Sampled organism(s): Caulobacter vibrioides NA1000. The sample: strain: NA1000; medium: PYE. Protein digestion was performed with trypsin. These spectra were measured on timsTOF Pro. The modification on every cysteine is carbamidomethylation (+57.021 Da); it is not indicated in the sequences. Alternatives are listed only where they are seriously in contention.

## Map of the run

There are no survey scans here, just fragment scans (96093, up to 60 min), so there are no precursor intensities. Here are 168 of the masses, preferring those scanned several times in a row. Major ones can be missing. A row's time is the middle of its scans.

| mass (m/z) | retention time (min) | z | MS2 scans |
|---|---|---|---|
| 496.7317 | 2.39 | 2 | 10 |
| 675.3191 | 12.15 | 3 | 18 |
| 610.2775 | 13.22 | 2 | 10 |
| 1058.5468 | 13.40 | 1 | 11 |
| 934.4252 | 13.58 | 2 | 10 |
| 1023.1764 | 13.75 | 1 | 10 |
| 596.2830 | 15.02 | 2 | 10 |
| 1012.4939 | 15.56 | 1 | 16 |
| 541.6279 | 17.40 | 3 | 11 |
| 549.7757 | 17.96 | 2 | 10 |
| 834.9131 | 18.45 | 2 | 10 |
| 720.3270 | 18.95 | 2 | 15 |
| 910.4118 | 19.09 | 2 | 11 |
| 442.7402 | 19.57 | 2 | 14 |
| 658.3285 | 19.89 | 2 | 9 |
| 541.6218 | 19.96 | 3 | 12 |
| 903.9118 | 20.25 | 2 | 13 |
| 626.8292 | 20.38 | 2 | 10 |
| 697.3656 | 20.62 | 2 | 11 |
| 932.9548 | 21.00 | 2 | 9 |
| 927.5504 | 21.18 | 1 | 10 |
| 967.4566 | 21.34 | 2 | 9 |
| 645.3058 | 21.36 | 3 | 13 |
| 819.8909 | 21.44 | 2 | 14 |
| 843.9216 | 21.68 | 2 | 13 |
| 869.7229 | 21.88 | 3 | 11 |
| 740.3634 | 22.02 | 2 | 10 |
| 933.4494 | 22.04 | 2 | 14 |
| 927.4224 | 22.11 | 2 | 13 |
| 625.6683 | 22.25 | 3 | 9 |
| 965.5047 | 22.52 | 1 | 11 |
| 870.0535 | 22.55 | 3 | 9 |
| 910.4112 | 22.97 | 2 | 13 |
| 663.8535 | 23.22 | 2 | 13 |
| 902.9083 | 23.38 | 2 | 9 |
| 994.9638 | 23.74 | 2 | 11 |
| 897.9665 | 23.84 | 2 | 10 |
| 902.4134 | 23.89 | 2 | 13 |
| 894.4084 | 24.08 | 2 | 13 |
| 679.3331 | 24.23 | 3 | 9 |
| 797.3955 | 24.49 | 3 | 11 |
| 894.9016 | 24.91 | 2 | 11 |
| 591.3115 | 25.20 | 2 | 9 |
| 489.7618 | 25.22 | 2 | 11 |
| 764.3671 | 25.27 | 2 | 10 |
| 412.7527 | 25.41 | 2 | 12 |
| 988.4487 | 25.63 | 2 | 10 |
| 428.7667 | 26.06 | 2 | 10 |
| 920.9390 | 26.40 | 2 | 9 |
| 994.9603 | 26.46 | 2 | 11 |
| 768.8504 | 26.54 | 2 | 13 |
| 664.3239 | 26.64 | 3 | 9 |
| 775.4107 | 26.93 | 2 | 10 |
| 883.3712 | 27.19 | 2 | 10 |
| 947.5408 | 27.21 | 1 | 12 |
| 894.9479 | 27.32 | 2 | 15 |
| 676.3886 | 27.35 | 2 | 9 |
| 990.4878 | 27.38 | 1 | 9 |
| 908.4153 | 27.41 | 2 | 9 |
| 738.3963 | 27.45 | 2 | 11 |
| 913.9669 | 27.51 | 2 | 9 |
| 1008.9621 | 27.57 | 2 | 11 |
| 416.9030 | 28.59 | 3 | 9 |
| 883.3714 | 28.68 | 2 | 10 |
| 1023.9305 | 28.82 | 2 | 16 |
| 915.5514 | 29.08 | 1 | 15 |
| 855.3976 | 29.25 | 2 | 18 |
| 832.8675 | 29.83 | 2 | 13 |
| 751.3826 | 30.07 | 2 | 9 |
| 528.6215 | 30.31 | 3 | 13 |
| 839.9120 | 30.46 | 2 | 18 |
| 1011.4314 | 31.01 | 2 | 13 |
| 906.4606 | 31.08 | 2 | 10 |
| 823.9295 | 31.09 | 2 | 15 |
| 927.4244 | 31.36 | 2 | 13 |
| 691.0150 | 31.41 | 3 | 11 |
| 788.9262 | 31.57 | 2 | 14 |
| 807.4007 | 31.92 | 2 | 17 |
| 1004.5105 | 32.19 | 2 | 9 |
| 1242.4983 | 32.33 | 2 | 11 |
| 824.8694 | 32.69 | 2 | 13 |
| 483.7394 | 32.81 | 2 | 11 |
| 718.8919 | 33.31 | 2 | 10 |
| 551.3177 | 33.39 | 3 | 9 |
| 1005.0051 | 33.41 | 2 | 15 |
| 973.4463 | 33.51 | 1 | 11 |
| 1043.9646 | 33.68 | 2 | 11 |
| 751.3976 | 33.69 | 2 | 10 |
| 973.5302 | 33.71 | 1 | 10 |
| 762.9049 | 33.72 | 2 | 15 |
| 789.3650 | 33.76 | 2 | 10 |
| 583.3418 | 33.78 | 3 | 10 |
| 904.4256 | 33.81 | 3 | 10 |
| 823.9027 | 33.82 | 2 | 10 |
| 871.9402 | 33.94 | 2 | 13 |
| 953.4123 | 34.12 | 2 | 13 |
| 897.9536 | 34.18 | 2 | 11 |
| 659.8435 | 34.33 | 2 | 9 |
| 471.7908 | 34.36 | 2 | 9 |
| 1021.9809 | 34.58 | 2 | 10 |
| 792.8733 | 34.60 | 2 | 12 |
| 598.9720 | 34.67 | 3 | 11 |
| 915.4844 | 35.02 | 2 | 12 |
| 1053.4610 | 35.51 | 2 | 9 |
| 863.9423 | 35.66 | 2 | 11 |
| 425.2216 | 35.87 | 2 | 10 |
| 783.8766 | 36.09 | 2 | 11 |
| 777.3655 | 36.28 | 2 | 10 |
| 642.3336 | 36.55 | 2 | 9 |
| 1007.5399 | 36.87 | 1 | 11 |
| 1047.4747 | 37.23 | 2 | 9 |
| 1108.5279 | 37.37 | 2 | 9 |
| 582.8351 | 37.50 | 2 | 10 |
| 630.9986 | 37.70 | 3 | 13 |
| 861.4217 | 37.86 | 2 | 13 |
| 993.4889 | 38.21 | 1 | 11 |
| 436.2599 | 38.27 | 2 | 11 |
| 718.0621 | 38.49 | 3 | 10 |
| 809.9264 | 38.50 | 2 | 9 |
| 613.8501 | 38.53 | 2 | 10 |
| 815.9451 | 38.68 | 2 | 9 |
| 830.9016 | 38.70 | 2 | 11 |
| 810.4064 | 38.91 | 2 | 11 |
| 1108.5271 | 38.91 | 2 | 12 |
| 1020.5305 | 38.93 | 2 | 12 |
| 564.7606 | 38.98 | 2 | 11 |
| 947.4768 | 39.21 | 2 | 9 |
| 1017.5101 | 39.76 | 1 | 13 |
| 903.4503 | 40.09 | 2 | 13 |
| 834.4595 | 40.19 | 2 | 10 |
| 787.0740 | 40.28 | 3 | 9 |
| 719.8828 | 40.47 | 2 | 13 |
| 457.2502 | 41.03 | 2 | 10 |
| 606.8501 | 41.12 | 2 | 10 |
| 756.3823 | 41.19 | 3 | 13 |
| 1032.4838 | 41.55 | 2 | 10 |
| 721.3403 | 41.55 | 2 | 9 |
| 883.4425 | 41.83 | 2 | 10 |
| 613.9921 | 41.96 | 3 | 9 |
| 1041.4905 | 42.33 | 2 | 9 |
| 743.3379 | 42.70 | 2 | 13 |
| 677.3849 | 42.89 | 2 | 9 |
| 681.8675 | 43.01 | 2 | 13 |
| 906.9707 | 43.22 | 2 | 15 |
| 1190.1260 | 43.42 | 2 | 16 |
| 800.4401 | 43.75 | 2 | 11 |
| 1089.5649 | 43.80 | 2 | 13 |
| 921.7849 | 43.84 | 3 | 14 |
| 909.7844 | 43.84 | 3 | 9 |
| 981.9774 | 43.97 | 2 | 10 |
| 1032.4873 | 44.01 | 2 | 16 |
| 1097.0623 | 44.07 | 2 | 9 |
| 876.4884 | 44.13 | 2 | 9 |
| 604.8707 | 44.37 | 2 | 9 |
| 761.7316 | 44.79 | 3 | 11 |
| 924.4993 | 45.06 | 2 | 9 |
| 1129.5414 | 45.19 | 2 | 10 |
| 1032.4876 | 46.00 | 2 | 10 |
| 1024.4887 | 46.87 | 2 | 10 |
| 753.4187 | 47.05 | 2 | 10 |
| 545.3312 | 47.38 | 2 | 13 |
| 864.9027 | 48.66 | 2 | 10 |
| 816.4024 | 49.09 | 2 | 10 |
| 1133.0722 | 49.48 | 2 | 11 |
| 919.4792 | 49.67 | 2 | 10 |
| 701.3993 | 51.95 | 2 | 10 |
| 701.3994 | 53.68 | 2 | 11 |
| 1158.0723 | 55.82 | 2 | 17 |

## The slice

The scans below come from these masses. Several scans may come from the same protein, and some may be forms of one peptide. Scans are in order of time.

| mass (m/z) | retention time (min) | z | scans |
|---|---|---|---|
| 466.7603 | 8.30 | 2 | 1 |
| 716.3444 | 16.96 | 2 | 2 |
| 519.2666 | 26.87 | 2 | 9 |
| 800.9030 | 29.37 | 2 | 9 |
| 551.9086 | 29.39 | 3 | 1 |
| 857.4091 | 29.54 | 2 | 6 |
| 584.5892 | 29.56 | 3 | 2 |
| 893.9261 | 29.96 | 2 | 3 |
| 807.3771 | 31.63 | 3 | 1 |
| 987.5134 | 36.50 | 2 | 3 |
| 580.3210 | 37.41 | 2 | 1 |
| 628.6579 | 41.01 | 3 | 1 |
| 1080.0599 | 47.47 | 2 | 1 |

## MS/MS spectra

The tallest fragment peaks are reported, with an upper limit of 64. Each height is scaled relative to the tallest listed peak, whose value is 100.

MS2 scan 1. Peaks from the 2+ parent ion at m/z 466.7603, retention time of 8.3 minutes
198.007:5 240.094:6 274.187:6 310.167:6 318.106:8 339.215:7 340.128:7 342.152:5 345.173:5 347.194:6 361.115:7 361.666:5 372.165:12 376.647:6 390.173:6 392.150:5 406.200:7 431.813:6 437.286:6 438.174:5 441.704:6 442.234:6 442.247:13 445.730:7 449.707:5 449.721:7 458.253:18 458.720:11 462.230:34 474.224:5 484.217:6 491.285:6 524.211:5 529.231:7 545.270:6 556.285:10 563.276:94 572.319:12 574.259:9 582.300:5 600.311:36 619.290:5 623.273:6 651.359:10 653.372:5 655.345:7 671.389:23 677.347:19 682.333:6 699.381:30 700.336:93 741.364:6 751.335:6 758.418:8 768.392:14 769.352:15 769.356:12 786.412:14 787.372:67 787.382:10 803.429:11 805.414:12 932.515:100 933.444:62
What each peak is: 491.285 y5, 677.347 y7, 442.247 b4, 600.311 b6, 699.381 b7, 786.412 b8, 582.300 b6-H2O, 768.392 b8-H2O, 572.319 a6, 671.389 a7, 758.418 a8, 458.253 precursor-NH3++, 932.515 precursor
Putative peptide: VRADGTVSK, high, 99%

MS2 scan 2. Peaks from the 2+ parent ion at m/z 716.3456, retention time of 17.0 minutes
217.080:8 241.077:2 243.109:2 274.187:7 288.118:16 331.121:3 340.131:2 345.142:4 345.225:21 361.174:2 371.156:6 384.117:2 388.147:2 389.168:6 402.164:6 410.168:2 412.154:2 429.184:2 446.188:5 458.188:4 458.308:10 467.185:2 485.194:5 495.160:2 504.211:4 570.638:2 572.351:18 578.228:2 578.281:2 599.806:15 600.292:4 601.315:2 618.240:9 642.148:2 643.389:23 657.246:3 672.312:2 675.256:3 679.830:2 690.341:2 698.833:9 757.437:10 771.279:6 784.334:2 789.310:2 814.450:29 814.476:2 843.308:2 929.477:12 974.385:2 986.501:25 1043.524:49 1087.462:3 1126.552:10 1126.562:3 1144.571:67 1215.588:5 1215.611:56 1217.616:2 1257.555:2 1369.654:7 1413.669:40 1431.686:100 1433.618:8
What each peak is: 274.187 y2, 345.225 y3, 458.308 y4, 572.351 y5, 643.389 y6, 757.437 y7, 814.450 y8, 929.477 y9, 986.501 y10, 1043.524 y11, 1144.571 y12, 1215.611 y13, 217.080 b2, 288.118 b3, 389.168 b4, 446.188 b5, 618.240 b7, 675.256 b8, 789.310 b9, 974.385 b11, 1087.462 b12, 1257.555 b14, 1126.562 y12-H2O, 371.156 b4-H2O, 485.194 b6-H2O, 657.246 b8-H2O, 771.279 b9-H2O, 843.308 b10-NH3, 361.174 a4, 1431.686 precursor, 243.109 internal GNA
Putative peptide: SEATGGDGNANIAVR, high, 99%

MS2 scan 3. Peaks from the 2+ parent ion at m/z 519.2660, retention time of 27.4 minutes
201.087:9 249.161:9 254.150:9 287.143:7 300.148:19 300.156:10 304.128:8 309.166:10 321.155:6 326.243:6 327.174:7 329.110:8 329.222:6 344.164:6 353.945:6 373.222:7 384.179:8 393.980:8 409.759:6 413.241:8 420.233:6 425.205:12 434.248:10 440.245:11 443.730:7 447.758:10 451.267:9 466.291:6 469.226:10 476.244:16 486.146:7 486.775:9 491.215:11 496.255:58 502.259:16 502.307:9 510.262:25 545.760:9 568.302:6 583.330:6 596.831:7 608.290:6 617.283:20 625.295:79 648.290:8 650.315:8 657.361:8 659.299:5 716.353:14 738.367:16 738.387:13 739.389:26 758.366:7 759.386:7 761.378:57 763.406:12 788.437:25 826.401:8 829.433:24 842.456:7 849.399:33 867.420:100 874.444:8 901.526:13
What each peak is: 496.255 y4, 625.295 y5, 738.387 y6, 867.420 y7, 300.156 b3, 413.241 b4, 321.155 y2-NH3, 425.205 y7-H2O++, 510.262 precursor-H2O++
Putative peptide: GIELEASYR, high, 98%

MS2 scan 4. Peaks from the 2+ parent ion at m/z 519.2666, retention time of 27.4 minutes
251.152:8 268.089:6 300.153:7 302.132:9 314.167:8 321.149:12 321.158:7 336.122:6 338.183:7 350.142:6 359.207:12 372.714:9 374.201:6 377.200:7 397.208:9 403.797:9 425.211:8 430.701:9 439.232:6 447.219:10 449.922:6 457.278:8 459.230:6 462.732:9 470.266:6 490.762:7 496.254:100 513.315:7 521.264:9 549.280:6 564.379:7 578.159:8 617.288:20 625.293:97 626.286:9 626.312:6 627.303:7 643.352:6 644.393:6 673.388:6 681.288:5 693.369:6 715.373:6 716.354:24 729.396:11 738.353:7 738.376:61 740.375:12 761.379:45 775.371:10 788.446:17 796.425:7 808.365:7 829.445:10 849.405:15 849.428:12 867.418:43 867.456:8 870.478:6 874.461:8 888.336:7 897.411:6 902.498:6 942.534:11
Same precursor as scan 3 and at about the same time. Shared peaks include that scan's b3, y4, y5, y6 and y7.
What each peak is: 338.183 y2, 425.211 y3, 496.254 y4, 625.293 y5, 738.376 y6, 867.418 y7, 490.762 y8++, 300.153 b3, 321.158 y2-NH3, 849.405 y7-H2O
Putative peptide: GIELEASYR, high, 99%

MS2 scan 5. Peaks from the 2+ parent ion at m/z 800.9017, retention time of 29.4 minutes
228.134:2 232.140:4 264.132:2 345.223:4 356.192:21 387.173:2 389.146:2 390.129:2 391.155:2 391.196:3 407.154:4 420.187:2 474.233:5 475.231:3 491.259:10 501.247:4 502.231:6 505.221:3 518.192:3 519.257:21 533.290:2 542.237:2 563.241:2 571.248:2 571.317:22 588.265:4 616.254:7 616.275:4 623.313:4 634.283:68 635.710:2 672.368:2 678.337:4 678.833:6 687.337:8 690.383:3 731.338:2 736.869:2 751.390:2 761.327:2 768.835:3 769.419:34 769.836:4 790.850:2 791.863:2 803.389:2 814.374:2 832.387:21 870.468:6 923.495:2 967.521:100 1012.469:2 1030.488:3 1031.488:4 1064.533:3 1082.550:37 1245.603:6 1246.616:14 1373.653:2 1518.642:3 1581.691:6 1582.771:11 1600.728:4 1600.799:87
What each peak is: 232.140 y2, 345.223 y3, 571.317 y5, 672.368 y6, 769.419 y7, 870.468 y8, 967.521 y9, 1082.550 y10, 1245.603 y11, 623.313 y11++, 1373.653 y12, 687.337 y12++, 736.869 y13++, 228.134 b3, 356.192 b4, 519.257 b5, 634.283 b6, 731.338 b7, 832.387 b8, 1030.488 b10, 1064.533 y10-H2O, 678.337 y12-H2O++, 678.833 y12-NH3++, 501.247 b5-H2O, 502.231 b5-NH3, 616.275 b6-H2O, 814.374 b8-H2O, 1012.469 b10-H2O, 491.259 a5, 1600.799 precursor, 391.196 internal VQY, 407.154 internal QYD
Putative peptide: AGVQYDPTPTPEIGR, high, 99%

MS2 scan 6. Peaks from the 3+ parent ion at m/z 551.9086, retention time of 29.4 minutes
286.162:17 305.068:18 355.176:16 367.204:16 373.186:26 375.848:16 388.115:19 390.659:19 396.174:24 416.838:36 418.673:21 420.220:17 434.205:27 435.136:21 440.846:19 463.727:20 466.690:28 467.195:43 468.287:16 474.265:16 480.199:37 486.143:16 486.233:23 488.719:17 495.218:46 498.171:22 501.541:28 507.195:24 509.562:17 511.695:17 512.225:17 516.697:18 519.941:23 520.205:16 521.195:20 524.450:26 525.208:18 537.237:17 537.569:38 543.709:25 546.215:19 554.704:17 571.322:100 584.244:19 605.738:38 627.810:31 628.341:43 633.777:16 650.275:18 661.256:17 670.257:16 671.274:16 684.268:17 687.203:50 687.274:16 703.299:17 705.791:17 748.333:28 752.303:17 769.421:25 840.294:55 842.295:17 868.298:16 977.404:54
What each peak is: 474.265 y4, 571.322 y5, 286.162 y5++, 769.421 y7, 687.203 b6
Putative peptide: AGVQYDPTPTPEIGR with an iron(III) ion in place of three protons (+52.911 Da) (unlocalised), low, 40%

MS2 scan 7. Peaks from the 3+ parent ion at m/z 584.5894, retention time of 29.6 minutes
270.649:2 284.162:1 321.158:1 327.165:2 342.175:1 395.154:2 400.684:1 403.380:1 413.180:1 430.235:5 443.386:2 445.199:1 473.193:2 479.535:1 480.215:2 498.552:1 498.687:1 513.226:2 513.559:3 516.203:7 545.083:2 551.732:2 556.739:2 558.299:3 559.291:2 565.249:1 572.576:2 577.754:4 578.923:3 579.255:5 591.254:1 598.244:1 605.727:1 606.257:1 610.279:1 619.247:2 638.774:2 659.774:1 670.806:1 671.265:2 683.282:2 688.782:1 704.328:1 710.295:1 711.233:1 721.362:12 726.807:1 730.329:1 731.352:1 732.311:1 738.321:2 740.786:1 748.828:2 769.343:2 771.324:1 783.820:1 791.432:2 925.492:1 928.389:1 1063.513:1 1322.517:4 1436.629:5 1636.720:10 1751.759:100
What each peak is: 430.235 y4, 558.299 y5, 721.362 y6, 1436.629 y13, 769.343 y14++, 513.226 y14+++, 1636.720 y15, 1322.517 b12, 342.175 y3-NH3, 270.649 y5-H2O++, 577.754 y11-H2O++, 659.774 y12-NH3++, 710.295 y13-NH3++, 704.328 b7-H2O, 578.923 precursor-NH3+++, 1751.759 precursor, 579.255 precursor-NH3+++ isotope
Putative peptide: DVTTYAAGVDYQASPR with a calcium ion in place of two protons (+37.947 Da); the site is not settled, low, 40%

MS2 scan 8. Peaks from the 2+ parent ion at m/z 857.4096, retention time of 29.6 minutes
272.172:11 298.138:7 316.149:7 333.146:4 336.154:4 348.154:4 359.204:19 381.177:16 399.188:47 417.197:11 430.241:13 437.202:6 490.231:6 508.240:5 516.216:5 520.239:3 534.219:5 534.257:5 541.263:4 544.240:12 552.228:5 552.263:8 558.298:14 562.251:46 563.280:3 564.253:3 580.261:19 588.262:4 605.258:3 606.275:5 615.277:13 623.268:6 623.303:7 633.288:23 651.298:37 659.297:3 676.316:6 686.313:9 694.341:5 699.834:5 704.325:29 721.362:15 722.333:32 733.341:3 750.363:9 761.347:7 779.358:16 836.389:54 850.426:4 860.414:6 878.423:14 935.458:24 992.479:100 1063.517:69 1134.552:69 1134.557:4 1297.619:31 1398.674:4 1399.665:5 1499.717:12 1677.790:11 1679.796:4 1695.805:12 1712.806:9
What each peak is: 272.172 y2, 359.204 y3, 430.241 y4, 558.298 y5, 721.362 y6, 836.389 y7, 935.458 y8, 992.479 y9, 1063.517 y10, 1134.552 y11, 1297.619 y12, 1398.674 y13, 699.834 y13++, 1499.717 y14, 750.363 y14++, 316.149 b3, 417.197 b4, 580.261 b5, 651.298 b6, 722.333 b7, 779.358 b8, 878.423 b9, 298.138 b3-H2O, 399.188 b4-H2O, 562.251 b5-H2O, 633.288 b6-H2O, 704.325 b7-H2O, 761.347 b8-H2O, 860.414 b9-H2O, 552.263 a5, 623.303 a6, 694.341 a7, 850.426 a9, 336.154 internal TYA, 437.202 internal TTYA
Putative peptide: DVTTYAAGVDYQASPR, high, 99%

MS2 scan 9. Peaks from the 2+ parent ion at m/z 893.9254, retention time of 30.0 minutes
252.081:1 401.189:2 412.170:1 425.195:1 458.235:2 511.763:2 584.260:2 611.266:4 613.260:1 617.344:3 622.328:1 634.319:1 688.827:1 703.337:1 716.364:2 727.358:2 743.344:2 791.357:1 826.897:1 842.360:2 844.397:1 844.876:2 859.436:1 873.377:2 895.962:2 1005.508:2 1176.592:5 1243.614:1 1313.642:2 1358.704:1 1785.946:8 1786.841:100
What each peak is: 622.328 y6, 1176.592 y11, 1313.642 y12, 844.397 y16++, 611.266 b6, 412.170 b8++, 1786.841 precursor
Putative peptide: VADGMHPDTLQFGAEAK, fairly high, 90%

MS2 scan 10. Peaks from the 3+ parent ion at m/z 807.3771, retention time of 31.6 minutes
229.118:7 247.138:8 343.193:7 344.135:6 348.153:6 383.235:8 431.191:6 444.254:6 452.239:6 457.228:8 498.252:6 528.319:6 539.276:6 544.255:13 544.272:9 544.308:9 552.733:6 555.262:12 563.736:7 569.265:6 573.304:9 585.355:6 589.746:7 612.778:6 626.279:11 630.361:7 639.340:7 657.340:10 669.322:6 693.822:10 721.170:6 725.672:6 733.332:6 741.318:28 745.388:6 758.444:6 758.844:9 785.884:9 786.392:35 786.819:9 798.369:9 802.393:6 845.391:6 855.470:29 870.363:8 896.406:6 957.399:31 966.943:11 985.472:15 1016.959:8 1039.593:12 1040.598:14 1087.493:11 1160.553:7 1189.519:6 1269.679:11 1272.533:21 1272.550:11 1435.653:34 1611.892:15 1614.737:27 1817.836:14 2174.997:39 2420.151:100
What each peak is: 569.265 y6, 985.472 y10, 1087.493 y22++, 1435.653 b14
Putative peptide: FVAATDAGHDEHLAPGVYVDAAGH, low, 60%

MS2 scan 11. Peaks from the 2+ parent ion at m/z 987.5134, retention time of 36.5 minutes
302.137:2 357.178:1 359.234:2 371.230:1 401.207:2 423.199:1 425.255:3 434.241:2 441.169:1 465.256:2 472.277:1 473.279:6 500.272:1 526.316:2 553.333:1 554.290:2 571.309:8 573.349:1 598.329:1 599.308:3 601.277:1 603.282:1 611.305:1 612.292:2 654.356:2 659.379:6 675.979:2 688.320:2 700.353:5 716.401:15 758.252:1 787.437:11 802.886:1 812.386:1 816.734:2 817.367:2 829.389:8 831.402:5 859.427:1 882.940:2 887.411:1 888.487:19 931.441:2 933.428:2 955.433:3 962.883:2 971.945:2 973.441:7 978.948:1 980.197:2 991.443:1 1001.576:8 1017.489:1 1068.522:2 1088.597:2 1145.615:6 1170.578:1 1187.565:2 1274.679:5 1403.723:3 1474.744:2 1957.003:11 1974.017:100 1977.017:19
What each peak is: 359.234 y3, 473.279 y4, 659.379 y6, 716.401 y7, 787.437 y8, 888.487 y9, 1001.576 y10, 1088.597 y11, 1145.615 y12, 1274.679 y13, 1403.723 y14, 1474.744 y15, 371.230 b4, 500.272 b5, 571.309 b6, 700.353 b7, 829.389 b8, 973.441 b10, 1187.565 b12, 955.433 b10-H2O, 1068.522 b11-H2O, 472.277 a5
Putative peptide: VGLTEAEEGSITAGSVNAIR, high, 99%

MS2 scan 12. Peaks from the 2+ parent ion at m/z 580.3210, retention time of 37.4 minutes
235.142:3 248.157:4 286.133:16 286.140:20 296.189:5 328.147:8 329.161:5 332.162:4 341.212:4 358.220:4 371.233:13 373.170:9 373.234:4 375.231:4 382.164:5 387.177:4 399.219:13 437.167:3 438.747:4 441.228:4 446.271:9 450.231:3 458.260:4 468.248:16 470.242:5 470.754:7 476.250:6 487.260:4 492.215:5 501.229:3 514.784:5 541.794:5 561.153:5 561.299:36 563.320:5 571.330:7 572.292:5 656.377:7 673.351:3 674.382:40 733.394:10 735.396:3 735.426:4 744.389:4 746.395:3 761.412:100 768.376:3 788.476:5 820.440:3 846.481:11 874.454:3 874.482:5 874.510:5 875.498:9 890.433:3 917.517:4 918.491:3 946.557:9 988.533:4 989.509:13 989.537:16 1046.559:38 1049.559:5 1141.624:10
What each peak is: 375.231 y3, 446.271 y4, 561.299 y5, 674.382 y6, 761.412 y7, 874.510 y8, 989.537 y9, 1046.559 y10, 286.140 b3, 399.219 b4, 656.377 y6-H2O, 744.389 y7-NH3, 468.248 b5-H2O, 373.170 internal GDLS
Putative peptide: IGDLSLDASLR, high, 99%

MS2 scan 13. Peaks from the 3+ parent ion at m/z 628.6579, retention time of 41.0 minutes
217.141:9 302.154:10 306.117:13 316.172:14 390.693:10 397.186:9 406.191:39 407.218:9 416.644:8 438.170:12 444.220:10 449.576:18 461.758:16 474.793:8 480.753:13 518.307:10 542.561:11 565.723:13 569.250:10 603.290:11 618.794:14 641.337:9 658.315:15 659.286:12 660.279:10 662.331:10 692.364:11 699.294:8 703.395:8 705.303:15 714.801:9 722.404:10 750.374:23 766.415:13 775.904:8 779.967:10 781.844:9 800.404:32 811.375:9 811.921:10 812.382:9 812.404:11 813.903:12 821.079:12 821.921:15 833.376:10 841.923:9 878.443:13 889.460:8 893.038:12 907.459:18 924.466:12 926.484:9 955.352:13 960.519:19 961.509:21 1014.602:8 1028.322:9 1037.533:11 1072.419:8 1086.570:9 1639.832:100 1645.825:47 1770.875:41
What each peak is: 603.290 y5, 302.154 y5++, 750.374 y6, 960.519 y8, 480.753 y8++, 1639.832 y15, 1770.875 y16, 316.172 b3, 811.375 b8, 406.191 b8++, 924.466 b9, 641.337 b12++, 775.904 y14-H2O++, 811.921 y15-NH3++, 397.186 b8-H2O++, 217.141 a2, 812.382 b8 isotope
Putative peptide: LMAADAHTIPLFPETEK, fairly high, 90%

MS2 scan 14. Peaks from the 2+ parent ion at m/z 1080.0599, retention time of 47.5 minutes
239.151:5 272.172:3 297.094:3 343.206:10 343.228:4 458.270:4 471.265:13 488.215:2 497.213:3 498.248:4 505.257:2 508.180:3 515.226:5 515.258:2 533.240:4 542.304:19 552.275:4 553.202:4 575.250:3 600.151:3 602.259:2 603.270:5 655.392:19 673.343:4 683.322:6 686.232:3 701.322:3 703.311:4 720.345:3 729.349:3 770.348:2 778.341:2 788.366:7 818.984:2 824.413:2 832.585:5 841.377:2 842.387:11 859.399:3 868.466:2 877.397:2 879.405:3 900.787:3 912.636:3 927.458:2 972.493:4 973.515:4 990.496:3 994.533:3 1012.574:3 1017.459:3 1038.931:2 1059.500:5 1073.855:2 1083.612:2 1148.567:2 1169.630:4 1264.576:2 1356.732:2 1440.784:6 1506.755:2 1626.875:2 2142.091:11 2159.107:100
What each peak is: 272.172 y2, 343.206 y3, 471.265 y4, 542.304 y5, 655.392 y6, 1169.630 y11, 1440.784 y14, 1626.875 y16, 533.240 b5, 877.397 b9, 990.496 b10, 1148.567 b12, 994.533 y9-NH3, 515.226 b5-H2O, 602.259 b6-H2O, 701.322 b7-H2O, 788.366 b8-H2O, 859.399 b9-H2O, 972.493 b10-H2O, 1059.500 b11-H2O, 2159.107 precursor
Putative peptide: MNSSISVSALSADQILAQAPR, high, 99%

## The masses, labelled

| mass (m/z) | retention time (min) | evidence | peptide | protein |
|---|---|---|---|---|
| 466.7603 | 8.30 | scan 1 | VRADGTVSK | TonB-dependent receptor SucA (A0A0H3C7C3) |
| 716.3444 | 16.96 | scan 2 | SEATGGDGNANIAVR | TonB-dependent receptor SucA (A0A0H3C7C3) |
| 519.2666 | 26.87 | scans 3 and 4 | GIELEASYR | TonB-dependent receptor SucA (A0A0H3C7C3) |
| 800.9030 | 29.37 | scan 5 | AGVQYDPTPTPEIGR | Long-chain fatty acid transport protein (A0A0H3CA13) |
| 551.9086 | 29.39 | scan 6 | AGVQYDPTPTPEIGR plus an iron(III) ion in place of three protons (+52.911 Da), site not determined (only a guess) | Long-chain fatty acid transport protein (A0A0H3CA13), if the peptide is right |
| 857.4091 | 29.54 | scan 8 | DVTTYAAGVDYQASPR | Long-chain fatty acid transport protein (A0A0H3CA13) |
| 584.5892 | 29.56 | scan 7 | DVTTYAAGVDYQASPR with a calcium ion in place of two protons (+37.947 Da); the site is not settled (only a guess) | Long-chain fatty acid transport protein (A0A0H3CA13), if the peptide is right |
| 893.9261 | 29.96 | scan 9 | VADGMHPDTLQFGAEAK | TonB-dependent receptor SucA (A0A0H3C7C3) |
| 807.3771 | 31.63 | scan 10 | FVAATDAGHDEHLAPGVYVDAAGH (uncertain) | Zinc-finger domain protein (A0A0H3C5C9), if the peptide is right |
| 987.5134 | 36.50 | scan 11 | VGLTEAEEGSITAGSVNAIR | TonB-dependent receptor SucA (A0A0H3C7C3) |
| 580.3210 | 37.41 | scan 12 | IGDLSLDASLR | TonB-dependent receptor SucA (A0A0H3C7C3) |
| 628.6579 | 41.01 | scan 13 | LMAADAHTIPLFPETEK | GPH-family phosphatase (A0A0H3C789) |
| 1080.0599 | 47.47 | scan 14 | MNSSISVSALSADQILAQAPR | TonB-dependent receptor SucA (A0A0H3C7C3) |

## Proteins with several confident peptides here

- Scans 1, 2, 3, 4, 9, 11, 12 and 14: 7 peptides of TonB-dependent receptor SucA (CCNA_01194, A0A0H3C7C3). These scans cover residues 53-73, 87-101, 310-326, 511-521, 608-616, 669-677 and 781-800 of its 817 residues.
- Scans 5 and 8: 2 peptides of Long-chain fatty acid transport protein (CCNA_02179, A0A0H3CA13). These scans cover residues 325-340 and 345-359 of its 432 residues. Scans 6 and 7 may belong here too.